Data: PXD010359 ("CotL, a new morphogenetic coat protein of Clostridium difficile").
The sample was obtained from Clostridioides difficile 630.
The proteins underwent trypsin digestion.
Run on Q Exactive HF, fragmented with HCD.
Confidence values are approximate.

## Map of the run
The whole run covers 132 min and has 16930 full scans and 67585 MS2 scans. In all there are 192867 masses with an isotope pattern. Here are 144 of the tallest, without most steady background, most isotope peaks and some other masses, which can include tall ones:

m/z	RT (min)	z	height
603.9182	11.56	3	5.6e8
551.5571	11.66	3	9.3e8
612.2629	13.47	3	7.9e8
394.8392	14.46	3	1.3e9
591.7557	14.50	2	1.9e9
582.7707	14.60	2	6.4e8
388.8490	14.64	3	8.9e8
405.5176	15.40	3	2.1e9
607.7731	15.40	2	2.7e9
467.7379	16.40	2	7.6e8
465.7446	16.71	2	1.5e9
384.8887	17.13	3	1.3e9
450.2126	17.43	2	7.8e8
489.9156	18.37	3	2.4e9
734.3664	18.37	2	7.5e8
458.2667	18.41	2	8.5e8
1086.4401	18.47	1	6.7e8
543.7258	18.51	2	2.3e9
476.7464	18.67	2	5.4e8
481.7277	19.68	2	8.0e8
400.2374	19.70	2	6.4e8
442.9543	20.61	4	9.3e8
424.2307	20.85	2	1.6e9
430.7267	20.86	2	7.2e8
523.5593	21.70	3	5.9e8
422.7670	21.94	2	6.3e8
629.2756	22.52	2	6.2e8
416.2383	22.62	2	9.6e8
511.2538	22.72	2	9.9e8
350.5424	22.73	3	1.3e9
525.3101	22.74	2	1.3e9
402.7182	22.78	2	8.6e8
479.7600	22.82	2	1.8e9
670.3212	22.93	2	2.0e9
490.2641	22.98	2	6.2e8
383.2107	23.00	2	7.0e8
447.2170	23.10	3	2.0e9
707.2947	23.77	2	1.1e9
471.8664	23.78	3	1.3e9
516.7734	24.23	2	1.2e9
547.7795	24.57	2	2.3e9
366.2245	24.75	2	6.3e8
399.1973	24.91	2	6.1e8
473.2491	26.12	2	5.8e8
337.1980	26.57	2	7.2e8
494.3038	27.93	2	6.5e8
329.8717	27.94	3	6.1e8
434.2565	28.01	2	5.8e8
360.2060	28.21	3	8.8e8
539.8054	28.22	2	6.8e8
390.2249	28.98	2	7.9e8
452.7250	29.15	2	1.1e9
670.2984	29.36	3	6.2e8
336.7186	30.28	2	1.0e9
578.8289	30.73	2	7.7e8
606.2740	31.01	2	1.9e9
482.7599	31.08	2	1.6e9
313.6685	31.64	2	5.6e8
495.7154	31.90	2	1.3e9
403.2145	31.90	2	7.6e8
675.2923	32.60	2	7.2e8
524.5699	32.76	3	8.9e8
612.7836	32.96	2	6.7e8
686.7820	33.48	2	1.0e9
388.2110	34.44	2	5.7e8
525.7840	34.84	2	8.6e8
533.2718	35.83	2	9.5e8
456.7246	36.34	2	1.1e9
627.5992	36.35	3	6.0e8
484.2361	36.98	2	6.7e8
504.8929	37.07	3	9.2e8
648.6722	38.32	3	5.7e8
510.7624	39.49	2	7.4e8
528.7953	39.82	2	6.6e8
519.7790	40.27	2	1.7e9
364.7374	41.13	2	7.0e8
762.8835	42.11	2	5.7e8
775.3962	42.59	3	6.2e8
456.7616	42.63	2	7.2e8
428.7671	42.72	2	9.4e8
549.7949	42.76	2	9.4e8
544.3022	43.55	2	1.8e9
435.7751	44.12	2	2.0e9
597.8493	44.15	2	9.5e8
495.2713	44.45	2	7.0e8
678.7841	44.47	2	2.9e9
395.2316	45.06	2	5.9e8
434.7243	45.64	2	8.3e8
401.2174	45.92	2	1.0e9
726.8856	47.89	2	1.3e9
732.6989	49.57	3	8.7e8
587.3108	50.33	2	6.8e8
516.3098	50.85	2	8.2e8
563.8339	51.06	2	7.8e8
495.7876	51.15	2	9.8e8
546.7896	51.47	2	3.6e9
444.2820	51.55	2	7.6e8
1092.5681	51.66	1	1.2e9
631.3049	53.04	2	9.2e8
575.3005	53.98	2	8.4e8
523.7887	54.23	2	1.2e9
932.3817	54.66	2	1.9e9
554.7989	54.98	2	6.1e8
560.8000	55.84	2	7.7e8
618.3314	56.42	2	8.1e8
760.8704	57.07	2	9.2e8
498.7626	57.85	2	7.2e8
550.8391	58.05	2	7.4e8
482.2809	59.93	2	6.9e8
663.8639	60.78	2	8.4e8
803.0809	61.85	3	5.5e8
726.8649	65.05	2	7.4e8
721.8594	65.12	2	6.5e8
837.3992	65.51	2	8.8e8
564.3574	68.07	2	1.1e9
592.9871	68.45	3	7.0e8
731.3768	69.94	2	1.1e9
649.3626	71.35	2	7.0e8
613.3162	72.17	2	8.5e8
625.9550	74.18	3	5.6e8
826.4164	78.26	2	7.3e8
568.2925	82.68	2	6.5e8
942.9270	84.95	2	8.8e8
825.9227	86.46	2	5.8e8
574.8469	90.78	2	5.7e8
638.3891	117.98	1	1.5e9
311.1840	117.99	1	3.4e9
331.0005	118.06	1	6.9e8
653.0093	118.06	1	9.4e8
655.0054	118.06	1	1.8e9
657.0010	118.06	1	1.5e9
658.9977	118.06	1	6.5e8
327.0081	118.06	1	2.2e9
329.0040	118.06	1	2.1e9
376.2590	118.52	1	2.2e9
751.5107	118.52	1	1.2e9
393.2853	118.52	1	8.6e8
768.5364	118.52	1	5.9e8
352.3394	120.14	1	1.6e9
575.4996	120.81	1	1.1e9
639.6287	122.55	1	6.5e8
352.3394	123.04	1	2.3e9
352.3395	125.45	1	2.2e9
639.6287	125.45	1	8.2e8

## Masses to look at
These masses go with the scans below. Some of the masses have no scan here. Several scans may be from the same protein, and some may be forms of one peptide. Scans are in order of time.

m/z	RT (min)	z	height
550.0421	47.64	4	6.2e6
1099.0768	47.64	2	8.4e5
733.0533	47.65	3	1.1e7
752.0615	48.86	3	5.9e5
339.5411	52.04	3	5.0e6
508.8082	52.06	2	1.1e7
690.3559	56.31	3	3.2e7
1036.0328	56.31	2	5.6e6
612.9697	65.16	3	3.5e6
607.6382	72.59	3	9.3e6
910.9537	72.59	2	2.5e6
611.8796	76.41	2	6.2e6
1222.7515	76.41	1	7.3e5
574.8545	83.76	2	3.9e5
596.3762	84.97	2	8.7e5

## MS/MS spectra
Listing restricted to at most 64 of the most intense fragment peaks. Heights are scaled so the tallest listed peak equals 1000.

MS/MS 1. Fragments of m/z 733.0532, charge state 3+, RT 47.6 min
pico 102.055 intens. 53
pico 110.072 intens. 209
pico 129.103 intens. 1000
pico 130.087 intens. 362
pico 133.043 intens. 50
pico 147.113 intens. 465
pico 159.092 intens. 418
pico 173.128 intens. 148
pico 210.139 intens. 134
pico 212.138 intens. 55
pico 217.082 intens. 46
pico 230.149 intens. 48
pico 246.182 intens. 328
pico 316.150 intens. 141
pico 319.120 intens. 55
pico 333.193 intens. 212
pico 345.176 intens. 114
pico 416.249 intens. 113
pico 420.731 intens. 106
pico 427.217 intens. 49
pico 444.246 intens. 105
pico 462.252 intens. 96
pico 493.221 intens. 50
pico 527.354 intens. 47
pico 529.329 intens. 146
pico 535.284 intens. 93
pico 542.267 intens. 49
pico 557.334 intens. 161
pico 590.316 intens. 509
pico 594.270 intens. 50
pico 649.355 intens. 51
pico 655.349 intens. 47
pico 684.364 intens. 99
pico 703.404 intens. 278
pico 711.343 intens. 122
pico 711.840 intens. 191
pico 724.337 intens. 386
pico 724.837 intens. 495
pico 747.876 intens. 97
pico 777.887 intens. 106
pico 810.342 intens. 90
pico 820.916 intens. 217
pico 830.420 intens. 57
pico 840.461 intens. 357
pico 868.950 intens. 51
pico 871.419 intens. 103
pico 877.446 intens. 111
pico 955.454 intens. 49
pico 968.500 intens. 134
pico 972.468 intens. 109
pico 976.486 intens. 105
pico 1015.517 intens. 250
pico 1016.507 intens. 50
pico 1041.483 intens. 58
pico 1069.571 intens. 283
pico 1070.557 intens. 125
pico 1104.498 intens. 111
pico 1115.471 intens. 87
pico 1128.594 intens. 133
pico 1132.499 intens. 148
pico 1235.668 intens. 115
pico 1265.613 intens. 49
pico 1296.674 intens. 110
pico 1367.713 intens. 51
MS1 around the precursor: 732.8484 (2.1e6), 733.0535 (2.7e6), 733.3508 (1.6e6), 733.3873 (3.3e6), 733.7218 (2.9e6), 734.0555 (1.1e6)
Identified fragments: 147.113 y1 +K, 246.182 y2 +V, 462.252 y4 +SE, 590.316 y6 +GA, 703.404 y7 +I, 840.461 y8 +H, 420.731 y8++, 968.500 y9 +Q, 1069.571 y10 +T, 535.284 y10++, 1296.674 y13 +GGI, 1367.713 y14 +A, 684.364 y14++, 820.916 y17++ +SGE, 877.446 y18++ +I, 230.149 b2 +KT, 345.176 b3 +D, 444.246 b4 +V, 557.334 b5 +I, 830.420 b8 +SGE, 1015.517 b11 +AGG, 1128.594 b12 +I, 747.876 b15++ +TQH, 976.486 b20++, 129.103 y1-H2O, 130.087 y1-NH3, 868.950 y18-NH3++, 212.138 b2-H2O, 427.217 b4-NH3, 416.249 a4, 529.329 a5, 217.082 int(TD), 316.150 int(TDV), 102.055 imm. E, 110.072 imm. H
Proposed sequence: KTDVISGEAGGITQHIGASEVK
Reliability: near certain, 99%
Source protein: Translation initiation factor IF-2 (infB, Q18BH4)

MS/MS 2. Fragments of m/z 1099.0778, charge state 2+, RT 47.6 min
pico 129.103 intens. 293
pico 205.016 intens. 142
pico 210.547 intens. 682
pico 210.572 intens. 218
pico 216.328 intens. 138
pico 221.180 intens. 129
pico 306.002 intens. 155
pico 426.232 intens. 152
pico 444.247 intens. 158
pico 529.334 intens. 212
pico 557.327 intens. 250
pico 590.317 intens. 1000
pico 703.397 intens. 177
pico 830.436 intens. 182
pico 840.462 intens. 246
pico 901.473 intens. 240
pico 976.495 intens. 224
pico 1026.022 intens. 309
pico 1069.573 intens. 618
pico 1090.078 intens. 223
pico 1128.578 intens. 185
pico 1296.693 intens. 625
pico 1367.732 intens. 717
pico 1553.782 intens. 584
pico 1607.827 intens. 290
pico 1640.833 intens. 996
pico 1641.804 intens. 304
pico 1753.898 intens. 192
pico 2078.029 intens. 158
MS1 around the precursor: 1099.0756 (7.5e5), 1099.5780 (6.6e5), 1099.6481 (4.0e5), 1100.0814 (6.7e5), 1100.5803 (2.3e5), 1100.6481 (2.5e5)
Same neutral mass as scan 1, in a different charge state and at about the same time. Recurring here: that scan's b12, b20++, y6, y7, y8, y10, y13 and y14.
Identified fragments: 590.317 y6, 703.397 y7 +I, 840.462 y8 +H, 1069.573 y10 +TQ, 1296.693 y13 +GGI, 1367.732 y14 +A, 1553.782 y16 +GE, 1640.833 y17 +S, 1753.898 y18 +I, 444.247 b4, 557.327 b5 +I, 830.436 b8 +SGE, 901.473 b9 +A, 1128.578 b12 +GGI, 1607.827 b16, 976.495 b20++, 1026.022 b21++ +V, 129.103 y1-H2O, 426.232 b4-H2O, 529.334 a5, 1090.078 prec-H2O++
Proposed sequence: KTDVISGEAGGITQHIGASEVK
Reliability: near certain, 99%
Source protein: Translation initiation factor IF-2 (infB, Q18BH4)

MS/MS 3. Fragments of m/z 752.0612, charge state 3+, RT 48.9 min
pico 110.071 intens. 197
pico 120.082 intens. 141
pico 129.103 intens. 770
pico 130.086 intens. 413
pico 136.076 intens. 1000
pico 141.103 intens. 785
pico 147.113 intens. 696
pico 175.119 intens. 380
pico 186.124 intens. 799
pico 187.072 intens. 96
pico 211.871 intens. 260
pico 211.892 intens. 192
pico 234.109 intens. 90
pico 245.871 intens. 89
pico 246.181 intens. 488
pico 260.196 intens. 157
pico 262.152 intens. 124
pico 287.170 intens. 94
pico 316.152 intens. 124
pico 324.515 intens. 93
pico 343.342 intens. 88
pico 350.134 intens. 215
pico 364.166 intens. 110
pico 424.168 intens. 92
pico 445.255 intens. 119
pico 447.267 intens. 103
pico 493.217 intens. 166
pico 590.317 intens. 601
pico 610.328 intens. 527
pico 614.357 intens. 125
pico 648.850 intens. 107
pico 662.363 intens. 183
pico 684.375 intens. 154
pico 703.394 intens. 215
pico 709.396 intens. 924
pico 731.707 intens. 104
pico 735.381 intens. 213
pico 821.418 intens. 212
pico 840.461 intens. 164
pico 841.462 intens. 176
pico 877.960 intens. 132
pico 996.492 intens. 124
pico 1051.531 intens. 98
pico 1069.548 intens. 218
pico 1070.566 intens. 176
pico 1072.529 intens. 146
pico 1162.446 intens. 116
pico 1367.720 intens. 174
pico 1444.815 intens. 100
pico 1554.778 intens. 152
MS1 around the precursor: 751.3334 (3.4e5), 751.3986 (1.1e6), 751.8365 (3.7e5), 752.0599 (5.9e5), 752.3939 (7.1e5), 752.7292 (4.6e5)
Relative to scan 2, the neutral mass is about 57.02 Da heavier. Shared peaks include scan 2's y6, y7, y8 and y14. Shifted by that mass: that scan's b5 to 614.357.
Identified fragments: 147.113 y1 +K, 246.181 y2 +V, 590.317 y6, 703.394 y7 +I, 840.461 y8 +H, 1069.548 y10 +TQ, 648.850 y13++ +GGI, 1367.720 y14 +A, 684.375 y14++, 186.124 b1 +[+57.0215]-K, 287.170 b2 +T, 614.357 b5 +DVI, 1072.529 b11, 129.103 y1-H2O, 130.086 y1-NH3, 996.492 b20-NH3++, 316.152 int(TDV), 110.071 imm. H, 841.462 y8 M+1
Proposed sequence: [+57.0215]-KTDVISGEAGGITQHIGASEVK
Reliability: toss-up, 60%
Also possible: K[+57.0215]TDVISGEAGGITQHIGASEVK (long shot, 25%)
Source protein: Translation initiation factor IF-2 (infB, Q18BH4)

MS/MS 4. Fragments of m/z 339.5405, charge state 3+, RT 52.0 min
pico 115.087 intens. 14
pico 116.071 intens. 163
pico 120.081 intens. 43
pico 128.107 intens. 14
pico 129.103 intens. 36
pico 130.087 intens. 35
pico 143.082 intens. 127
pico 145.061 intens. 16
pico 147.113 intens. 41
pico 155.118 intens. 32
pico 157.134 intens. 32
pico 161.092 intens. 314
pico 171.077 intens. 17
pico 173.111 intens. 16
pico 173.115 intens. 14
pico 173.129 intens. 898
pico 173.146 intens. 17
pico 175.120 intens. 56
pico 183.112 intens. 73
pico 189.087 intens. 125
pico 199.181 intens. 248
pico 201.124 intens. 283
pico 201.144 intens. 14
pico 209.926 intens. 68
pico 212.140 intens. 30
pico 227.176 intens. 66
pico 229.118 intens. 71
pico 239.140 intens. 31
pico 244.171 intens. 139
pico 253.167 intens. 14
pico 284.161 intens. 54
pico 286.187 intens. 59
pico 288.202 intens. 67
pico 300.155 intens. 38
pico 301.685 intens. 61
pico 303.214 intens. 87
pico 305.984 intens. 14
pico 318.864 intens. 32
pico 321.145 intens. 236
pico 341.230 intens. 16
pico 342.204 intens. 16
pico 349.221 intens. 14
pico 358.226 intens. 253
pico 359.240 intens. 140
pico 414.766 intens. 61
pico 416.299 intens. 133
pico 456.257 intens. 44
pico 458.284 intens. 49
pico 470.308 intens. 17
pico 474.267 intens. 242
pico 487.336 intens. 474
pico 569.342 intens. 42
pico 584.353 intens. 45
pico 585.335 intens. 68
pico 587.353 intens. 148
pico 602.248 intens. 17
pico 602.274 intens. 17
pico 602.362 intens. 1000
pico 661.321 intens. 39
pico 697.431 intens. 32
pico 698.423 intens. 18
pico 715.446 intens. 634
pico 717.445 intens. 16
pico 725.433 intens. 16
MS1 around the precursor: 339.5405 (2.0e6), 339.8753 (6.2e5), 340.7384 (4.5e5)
Identified fragments: 147.113 y1 +K, 303.214 y2 +R, 416.299 y3 +I, 487.336 y4 +A, 244.171 y4++, 602.362 y5 +D, 301.685 y5++, 715.446 y6 +L, 358.226 y6++, 414.766 y7++ +L, 458.284 y8++ +S, 189.087 b2 +TS, 129.103 y1-H2O, 130.087 y1-NH3, 286.187 y2-NH3, 470.308 y4-NH3, 584.353 y5-H2O, 585.335 y5-NH3, 697.431 y6-H2O, 698.423 y6-NH3, 349.221 y6-H2O++, 171.077 b2-H2O, 284.161 b3-H2O, 161.092 a2, 173.129 int(SL-CO), 183.112 int(SL-H2O), 199.181 int(LL-CO), 201.124 int(SL), 227.176 int(LL), 229.118 int(LD), 300.155 int(LDA), 341.230 int(AIR), 342.204 int(LLD), 456.257 int(DAIR)
Proposed sequence: TSLLDAIRK
Reliability: near certain, 99%
Source protein: Translation initiation factor IF-2 (infB, Q18BH4)

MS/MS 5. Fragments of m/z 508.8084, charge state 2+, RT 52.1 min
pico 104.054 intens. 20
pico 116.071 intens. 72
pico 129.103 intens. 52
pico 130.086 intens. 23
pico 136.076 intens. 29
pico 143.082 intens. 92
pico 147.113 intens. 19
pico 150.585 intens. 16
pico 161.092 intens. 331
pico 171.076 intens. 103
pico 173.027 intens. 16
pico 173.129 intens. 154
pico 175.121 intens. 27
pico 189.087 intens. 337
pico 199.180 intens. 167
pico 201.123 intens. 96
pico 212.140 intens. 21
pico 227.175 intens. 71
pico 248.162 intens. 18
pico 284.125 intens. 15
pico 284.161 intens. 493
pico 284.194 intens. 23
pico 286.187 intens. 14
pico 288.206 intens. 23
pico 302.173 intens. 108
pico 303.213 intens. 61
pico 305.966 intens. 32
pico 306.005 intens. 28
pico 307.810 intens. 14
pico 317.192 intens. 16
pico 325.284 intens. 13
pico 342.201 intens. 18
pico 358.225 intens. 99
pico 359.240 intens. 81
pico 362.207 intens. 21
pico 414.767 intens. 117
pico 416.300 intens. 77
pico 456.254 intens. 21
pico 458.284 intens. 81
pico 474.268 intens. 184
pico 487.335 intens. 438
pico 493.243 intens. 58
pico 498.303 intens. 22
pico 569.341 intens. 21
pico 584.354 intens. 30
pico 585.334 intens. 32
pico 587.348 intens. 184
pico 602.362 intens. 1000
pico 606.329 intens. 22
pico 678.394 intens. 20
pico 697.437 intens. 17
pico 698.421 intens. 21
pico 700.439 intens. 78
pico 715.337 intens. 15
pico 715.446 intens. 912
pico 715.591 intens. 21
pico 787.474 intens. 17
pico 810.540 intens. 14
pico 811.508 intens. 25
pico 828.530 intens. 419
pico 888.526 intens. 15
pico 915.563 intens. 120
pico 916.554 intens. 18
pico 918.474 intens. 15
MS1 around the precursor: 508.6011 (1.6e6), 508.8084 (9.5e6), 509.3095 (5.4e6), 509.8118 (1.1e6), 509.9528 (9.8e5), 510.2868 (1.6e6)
Same neutral mass as scan 4, at another charge and at about the same time. Recurring here: scan 4's y2, y3, y4, y5, y6, y6++, y7++ and y8++.
Identified fragments: 147.113 y1 +K, 303.213 y2 +R, 416.300 y3 +I, 487.335 y4 +A, 602.362 y5 +D, 715.446 y6 +L, 358.225 y6++, 828.530 y7 +L, 414.767 y7++, 915.563 y8 +S, 458.284 y8++, 189.087 b2 +TS, 302.173 b3 +L, 129.103 y1-H2O, 130.086 y1-NH3, 286.187 y2-NH3, 584.354 y5-H2O, 585.334 y5-NH3, 697.437 y6-H2O, 698.421 y6-NH3, 811.508 y7-NH3, 171.076 b2-H2O, 284.161 b3-H2O, 161.092 a2, 173.129 int(SL-CO), 199.180 int(LL-CO), 201.123 int(SL), 227.175 int(LL), 342.201 int(LLD), 456.254 int(DAIR)
Proposed sequence: TSLLDAIRK
Reliability: near certain, 99%
Source protein: Translation initiation factor IF-2 (infB, Q18BH4)

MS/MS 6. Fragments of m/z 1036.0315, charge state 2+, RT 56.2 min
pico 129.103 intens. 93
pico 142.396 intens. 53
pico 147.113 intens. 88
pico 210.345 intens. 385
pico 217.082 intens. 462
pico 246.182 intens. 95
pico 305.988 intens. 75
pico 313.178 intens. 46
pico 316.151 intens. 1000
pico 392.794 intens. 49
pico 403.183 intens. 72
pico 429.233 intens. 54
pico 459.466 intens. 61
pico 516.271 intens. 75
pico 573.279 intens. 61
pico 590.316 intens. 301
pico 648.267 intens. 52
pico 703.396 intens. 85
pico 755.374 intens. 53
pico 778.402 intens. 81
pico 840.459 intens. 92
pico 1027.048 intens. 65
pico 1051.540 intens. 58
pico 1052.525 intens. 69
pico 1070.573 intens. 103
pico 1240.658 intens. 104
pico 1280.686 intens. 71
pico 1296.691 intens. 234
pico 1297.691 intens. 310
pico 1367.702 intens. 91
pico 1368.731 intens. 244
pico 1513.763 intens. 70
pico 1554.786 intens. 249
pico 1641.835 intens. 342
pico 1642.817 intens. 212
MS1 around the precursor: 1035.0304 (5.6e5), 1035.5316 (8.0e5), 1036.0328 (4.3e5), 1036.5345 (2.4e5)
Identified fragments: 147.113 y1 +K, 246.182 y2 +V, 590.316 y6, 703.396 y7 +I, 840.459 y8 +H, 1240.658 y12, 1297.691 y13 +G, 1368.731 y14 +A, 1554.786 y16 +GE, 1641.835 y17 +S, 217.082 b2 +TD, 316.151 b3 +V, 429.233 b4 +I, 516.271 b5 +S, 573.279 b6 +G, 129.103 y1-H2O, 1052.525 y10-H2O
Proposed sequence: TDVISGEAGGITQ[+0.9840]HIGASEVK picked at isotope +1
Reliability: likely, 70%
Also possible: TDVISGEAGGITQHIGASEVK picked at isotope +2 (long shot, 15%)
Source protein: Translation initiation factor IF-2 (infB, Q18BH4)

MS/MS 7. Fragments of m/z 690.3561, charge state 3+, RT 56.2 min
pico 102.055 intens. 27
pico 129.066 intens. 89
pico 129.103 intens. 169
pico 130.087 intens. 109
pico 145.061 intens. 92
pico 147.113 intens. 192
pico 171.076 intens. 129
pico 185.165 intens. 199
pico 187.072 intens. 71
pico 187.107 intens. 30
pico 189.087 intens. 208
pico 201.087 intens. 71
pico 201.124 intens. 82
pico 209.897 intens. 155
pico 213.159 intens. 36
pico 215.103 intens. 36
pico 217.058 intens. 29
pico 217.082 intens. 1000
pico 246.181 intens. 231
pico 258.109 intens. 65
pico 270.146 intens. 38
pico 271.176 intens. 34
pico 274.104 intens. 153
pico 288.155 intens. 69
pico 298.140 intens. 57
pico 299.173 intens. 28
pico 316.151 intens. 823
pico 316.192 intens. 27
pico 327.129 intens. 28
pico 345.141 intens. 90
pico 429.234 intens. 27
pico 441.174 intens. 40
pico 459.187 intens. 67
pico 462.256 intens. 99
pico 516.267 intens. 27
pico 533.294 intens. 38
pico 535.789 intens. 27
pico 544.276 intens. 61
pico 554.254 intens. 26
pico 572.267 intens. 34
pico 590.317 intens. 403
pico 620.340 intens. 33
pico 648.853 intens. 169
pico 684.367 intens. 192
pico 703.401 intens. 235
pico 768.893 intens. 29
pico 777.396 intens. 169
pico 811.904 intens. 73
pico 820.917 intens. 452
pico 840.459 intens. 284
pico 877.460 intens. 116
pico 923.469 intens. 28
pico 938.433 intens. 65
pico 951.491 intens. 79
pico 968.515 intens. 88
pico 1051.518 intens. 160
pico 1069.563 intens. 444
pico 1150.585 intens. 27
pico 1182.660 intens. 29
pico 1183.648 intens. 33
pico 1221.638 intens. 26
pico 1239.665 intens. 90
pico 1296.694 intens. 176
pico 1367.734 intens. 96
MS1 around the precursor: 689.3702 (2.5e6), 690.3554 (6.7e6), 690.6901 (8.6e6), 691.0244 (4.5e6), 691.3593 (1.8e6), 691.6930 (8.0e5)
Against scan 1, this peptide measures about 128.09 Da lighter. Recurring here: that scan's y8, y9, y10, y13, y14, y14++, y17++ and y18++. Shifted by that mass: scan 1's b3 to 217.082 (b2 here), b4 to 316.151 (b3 here), b5 to 429.234 (b4 here).
Identified fragments: 147.113 y1 +K, 246.181 y2 +V, 462.256 y4 +SE, 533.294 y5 +A, 590.317 y6 +G, 703.401 y7 +I, 840.459 y8 +H, 968.515 y9 +Q, 1069.563 y10 +T, 1182.660 y11 +I, 1239.665 y12 +G, 620.340 y12++, 1296.694 y13 +G, 648.853 y13++, 1367.734 y14 +A, 684.367 y14++, 777.396 y16++ +GE, 820.917 y17++ +S, 877.460 y18++ +I, 217.082 b2 +TD, 316.151 b3 +V, 429.234 b4 +I, 516.267 b5 +S, 768.893 b16++, 129.103 y1-H2O, 130.087 y1-NH3, 951.491 y9-NH3, 811.904 y17-H2O++, 298.140 b3-H2O, 189.087 a2, 288.155 a3, 129.066 int(AG), 145.061 int(SG), 185.165 int(VI-CO), 187.072 int(GE), 187.107 int(DV-CO), 201.087 int(EA), 201.124 int(IS), 213.159 int(VI), 215.103 int(DV), 258.109 int(GEA), 274.104 int(SGE), 299.173 int(AGGI), 345.141 int(SGEA), 102.055 imm. E
Proposed sequence: TDVISGEAGGITQHIGASEVK
Reliability: near certain, 99%
Source protein: Translation initiation factor IF-2 (infB, Q18BH4)

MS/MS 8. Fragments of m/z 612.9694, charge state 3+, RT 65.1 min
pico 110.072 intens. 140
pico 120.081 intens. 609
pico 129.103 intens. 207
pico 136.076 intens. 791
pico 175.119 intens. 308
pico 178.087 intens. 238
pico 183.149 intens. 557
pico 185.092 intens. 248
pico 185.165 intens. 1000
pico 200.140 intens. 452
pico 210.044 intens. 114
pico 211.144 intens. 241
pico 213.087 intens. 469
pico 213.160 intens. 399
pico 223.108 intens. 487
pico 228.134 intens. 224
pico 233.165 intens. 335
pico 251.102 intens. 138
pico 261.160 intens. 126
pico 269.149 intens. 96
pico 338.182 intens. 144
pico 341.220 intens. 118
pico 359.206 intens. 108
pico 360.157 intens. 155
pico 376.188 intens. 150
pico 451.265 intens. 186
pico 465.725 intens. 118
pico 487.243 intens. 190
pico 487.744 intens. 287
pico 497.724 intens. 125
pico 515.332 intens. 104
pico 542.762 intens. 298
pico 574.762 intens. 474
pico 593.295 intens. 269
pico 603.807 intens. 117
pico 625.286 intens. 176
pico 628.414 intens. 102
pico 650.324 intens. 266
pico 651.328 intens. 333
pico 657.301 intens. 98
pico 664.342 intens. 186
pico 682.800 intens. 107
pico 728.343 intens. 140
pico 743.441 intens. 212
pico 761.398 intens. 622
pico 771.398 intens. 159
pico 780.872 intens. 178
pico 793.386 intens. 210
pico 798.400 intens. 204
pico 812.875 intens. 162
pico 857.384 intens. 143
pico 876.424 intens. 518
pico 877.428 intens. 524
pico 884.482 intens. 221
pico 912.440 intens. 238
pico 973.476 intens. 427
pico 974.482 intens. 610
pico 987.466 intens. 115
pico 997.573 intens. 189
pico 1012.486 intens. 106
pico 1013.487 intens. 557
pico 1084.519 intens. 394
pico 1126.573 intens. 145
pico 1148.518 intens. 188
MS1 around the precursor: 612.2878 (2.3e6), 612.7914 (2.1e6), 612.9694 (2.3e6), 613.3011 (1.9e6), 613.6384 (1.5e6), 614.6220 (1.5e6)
Identified fragments: 175.119 y1 +R, 657.301 y5, 728.343 y6 +A, 857.384 y7 +E, 497.724 y8++ +H, 1148.518 y10 +PG, 574.762 y10++, 625.286 y11++ +T, 682.800 y12++ +D, 812.875 y14++ +FL, 213.160 b2 +IV, 664.342 b12++, 793.386 y7-CH4SO, 465.725 y8-CH4SO++, 987.466 y9-CH4SO, 1084.519 y10-CH4SO, 542.762 y10-CH4SO++, 780.872 y14-CH4SO++, 185.165 a2, 376.188 int(FLD), 110.072 imm. H, 120.081 imm. F
Proposed sequence: IVFLDTPGHEAFTSM[+15.9949]R
Reliability: near certain, 99%
Source protein: Translation initiation factor IF-2 (infB, Q18BH4)
Probably mixed in: YSPDFYIYR/2 at m/z 612.29, with 251.102 b2, 338.182 y2, 451.265 y3, 761.398 y5, 876.424 y6, 973.476 y7

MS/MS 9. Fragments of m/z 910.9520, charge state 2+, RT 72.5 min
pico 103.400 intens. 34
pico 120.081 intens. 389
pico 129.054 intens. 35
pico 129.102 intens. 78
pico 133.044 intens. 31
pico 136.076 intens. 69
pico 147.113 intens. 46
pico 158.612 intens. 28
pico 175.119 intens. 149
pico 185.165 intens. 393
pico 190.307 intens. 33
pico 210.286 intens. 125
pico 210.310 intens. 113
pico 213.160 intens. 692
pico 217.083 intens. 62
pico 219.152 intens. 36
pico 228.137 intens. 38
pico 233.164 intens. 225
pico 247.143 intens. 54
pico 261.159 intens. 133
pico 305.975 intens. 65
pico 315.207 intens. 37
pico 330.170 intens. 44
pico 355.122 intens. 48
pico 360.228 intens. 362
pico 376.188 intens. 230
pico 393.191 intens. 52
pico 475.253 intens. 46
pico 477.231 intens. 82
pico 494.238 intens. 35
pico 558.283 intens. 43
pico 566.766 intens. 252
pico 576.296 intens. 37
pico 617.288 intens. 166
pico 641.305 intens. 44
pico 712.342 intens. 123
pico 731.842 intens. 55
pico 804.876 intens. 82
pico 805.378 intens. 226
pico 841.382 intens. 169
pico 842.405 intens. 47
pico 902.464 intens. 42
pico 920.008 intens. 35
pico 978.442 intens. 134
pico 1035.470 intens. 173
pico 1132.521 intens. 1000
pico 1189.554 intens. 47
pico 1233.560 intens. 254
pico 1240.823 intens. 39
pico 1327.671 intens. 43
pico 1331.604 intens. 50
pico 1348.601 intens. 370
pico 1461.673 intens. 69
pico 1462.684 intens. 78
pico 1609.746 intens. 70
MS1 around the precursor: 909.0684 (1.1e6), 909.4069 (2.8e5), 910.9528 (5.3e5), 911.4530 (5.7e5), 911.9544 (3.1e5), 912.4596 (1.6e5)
Compared with scan 8, the neutral mass is about 16.00 Da lighter. The peaks in common include scan 8's b2 and y1. Shifted by that mass, divided by the ion's charge: scan 8's y5 to 641.305, y6 to 712.342, y7 to 841.382, y10 to 1132.521, y10++ to 566.766.
Identified fragments: 175.119 y1 +R, 393.191 y3 +SM, 494.238 y4 +T, 641.305 y5 +F, 712.342 y6 +A, 841.382 y7 +E, 978.442 y8 +H, 1035.470 y9 +G, 1132.521 y10 +P, 566.766 y10++, 1233.560 y11 +T, 617.288 y11++, 1348.601 y12 +D, 1461.673 y13 +L, 804.876 y14++ +F, 213.160 b2 +IV, 360.228 b3 +F, 1327.671 b12, 185.165 a2, 217.083 int(DT), 233.164 int(FL-CO), 247.143 int(VF), 261.159 int(FL), 376.188 int(FLD), 475.253 int(VFLD), 477.231 int(FLDT), 120.081 imm. F, 1462.684 y13 M+1
Proposed sequence: IVFLDTPGHEAFTSMR
Reliability: near certain, 99%
Source protein: Translation initiation factor IF-2 (infB, Q18BH4)

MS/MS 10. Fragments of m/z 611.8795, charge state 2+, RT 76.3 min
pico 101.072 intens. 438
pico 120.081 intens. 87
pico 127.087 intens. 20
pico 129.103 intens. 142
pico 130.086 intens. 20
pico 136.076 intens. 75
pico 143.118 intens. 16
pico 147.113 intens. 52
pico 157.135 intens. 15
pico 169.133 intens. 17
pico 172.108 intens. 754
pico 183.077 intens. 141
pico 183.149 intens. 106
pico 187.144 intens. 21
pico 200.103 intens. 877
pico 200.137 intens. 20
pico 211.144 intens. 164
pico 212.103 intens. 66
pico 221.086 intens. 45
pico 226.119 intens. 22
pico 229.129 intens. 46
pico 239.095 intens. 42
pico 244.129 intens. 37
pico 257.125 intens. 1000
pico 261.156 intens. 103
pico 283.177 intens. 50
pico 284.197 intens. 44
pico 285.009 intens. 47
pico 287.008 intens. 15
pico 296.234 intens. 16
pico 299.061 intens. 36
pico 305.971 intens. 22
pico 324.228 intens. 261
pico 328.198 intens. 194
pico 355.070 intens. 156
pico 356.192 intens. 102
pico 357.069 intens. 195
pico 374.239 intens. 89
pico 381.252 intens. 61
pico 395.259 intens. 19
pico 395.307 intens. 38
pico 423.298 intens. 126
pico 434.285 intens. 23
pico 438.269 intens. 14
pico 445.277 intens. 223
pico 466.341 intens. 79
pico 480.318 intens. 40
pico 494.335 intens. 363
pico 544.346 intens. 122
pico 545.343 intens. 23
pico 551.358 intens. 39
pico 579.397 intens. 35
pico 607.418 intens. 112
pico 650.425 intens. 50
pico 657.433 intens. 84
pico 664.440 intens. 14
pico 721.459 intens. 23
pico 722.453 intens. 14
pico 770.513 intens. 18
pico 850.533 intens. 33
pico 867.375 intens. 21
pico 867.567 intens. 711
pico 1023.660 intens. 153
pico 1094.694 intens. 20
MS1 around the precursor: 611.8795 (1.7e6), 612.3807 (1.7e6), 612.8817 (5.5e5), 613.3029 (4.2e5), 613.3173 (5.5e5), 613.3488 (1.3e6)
Identified fragments: 147.113 y1 +K, 261.156 y2 +N, 374.239 y3 +I, 445.277 y4 +A, 544.346 y5 +V, 657.433 y6 +I, 770.513 y7 +L, 867.567 y8 +P, 434.285 y8++, 1023.660 y10 +GV, 1094.694 y11 +A, 200.103 b2 +[+57.0215]-AA, 257.125 b3 +G, 356.192 b4 +V, 129.103 y1-H2O, 130.086 y1-NH3, 244.129 y2-NH3, 850.533 y8-NH3, 101.072 a1, 172.108 a2, 229.129 a3, 328.198 a4, 183.149 int(PL-CO), 211.144 int(PL), 284.197 int(IVA), 324.228 int(PLI), 423.298 int(VPLI), 494.335 int(PLIVA), 607.418 int(PLIVAI)
Proposed sequence: [+57.0215]-AAGVPLIVAINK
Reliability: very likely, 85%
Source protein: Translation initiation factor IF-2 (infB, Q18BH4)

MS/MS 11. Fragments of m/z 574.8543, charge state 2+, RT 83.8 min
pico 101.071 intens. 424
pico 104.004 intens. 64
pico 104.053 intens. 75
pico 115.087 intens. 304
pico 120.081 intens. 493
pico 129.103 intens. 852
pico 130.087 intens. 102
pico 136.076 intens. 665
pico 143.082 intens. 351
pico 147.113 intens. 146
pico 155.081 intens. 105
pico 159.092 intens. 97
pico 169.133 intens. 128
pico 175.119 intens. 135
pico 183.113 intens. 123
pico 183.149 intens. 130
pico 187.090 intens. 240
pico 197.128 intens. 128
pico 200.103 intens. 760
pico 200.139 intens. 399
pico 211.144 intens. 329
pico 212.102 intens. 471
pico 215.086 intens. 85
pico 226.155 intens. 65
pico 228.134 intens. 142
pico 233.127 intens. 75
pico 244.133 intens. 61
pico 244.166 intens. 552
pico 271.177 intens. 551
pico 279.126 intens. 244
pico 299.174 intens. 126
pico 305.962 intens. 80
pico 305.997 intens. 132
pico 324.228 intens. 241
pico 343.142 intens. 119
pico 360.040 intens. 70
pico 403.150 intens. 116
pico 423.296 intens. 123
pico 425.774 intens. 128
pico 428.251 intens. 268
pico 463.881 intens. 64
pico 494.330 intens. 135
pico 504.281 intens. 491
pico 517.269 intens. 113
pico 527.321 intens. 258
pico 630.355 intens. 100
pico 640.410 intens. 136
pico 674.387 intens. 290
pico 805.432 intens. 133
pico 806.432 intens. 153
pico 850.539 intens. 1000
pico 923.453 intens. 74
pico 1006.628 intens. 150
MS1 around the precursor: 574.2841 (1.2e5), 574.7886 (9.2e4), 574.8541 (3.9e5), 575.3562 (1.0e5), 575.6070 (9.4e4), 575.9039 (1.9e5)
Identified fragments: 147.113 y1 +K, 244.133 y2 +N[-17.0265], 428.251 y4 +AI, 527.321 y5 +V, 640.410 y6 +I, 850.539 y8 +PL, 425.774 y8++, 1006.628 y10 +GV, 143.082 b2 +AA, 200.103 b3 +G, 299.174 b4 +V, 129.103 y1-H2O, 130.087 y1-NH3, 115.087 a2, 271.177 a4, 228.134 int(AGV), 324.228 int(PLI), 423.296 int(VPLI), 494.330 int(PLIVA)
Proposed sequence: AAGVPLIVAIN[-17.0265]K
Reliability: likely, 70%
Source protein: Translation initiation factor IF-2 (infB, Q18BH4), if the peptide is right

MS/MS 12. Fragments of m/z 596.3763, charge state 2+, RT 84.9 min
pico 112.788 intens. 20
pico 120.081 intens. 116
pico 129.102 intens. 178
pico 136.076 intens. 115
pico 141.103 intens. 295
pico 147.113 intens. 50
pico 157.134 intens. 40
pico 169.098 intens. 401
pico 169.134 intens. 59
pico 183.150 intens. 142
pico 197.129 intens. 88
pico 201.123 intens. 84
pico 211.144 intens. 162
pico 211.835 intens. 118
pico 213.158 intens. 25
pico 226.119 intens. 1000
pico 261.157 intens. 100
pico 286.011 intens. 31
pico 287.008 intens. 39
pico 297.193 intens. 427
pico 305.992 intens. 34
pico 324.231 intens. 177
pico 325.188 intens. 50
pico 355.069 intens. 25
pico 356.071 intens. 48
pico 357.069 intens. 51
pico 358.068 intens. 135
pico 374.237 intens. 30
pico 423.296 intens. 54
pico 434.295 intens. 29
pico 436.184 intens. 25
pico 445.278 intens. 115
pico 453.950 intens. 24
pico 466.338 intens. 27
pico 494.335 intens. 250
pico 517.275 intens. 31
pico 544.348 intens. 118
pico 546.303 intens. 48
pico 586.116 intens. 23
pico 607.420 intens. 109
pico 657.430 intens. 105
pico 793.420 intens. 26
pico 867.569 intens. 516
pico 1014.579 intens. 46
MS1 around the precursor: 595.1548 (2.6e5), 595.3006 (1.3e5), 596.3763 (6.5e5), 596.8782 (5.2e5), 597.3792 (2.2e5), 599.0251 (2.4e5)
Relative to scan 10, the neutral mass is about 31.01 Da lighter. The peaks in common include that scan's y1, y2, y3, y4, y5, y6 and y8. Moved by the same mass: that scan's b2 to 169.098, b3 to 226.119, b4 to 325.188.
Identified fragments: 147.113 y1 +K, 261.157 y2 +N, 374.237 y3 +I, 445.278 y4 +A, 544.348 y5 +V, 657.430 y6 +I, 867.569 y8 +PL, 169.098 b2 +[+26.0157]-AA, 226.119 b3 +G, 325.188 b4 +V, 129.102 y1-H2O, 141.103 a2, 297.193 a4, 169.134 int(VP-CO), 183.150 int(PL-CO), 197.129 int(VP), 211.144 int(PL), 324.231 int(PLI), 423.296 int(VPLI), 494.335 int(PLIVA), 607.420 int(PLIVAI)
Proposed sequence: [+26.0157]-AAGVPLIVAINK
Reliability: very likely, 85%
Source protein: Translation initiation factor IF-2 (infB, Q18BH4)

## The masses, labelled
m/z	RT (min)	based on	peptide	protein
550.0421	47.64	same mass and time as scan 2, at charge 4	KTDVISGEAGGITQHIGASEVK	infB
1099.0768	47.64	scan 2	KTDVISGEAGGITQHIGASEVK	infB
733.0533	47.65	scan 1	KTDVISGEAGGITQHIGASEVK	infB
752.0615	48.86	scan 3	[+57.0215]-KTDVISGEAGGITQHIGASEVK (site uncertain)	infB
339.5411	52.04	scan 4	TSLLDAIRK	infB
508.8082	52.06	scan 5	TSLLDAIRK	infB
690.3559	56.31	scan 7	TDVISGEAGGITQHIGASEVK	infB
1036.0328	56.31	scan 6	TDVISGEAGGITQ[+0.9840]HIGASEVK picked at isotope +1 (uncertain)	infB
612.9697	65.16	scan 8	IVFLDTPGHEAFTSM[+15.9949]R	infB
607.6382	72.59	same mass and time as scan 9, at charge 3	IVFLDTPGHEAFTSMR	infB
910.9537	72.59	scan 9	IVFLDTPGHEAFTSMR	infB
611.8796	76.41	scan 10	[+57.0215]-AAGVPLIVAINK	infB
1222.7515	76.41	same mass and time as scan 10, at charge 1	[+57.0215]-AAGVPLIVAINK	infB
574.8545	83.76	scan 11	AAGVPLIVAIN[-17.0265]K (uncertain)	infB, if the peptide is right
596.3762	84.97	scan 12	[+26.0157]-AAGVPLIVAINK	infB

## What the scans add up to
- Scans 1, 2, 3, 4, 5, 6, 7, 8, 9, 10 and 12: 5 peptides of Translation initiation factor IF-2 (infB, Q18BH4). These scans cover residues 162-191, 197-212 and 245-256 of its 646 residues. Scan 11 may belong here too.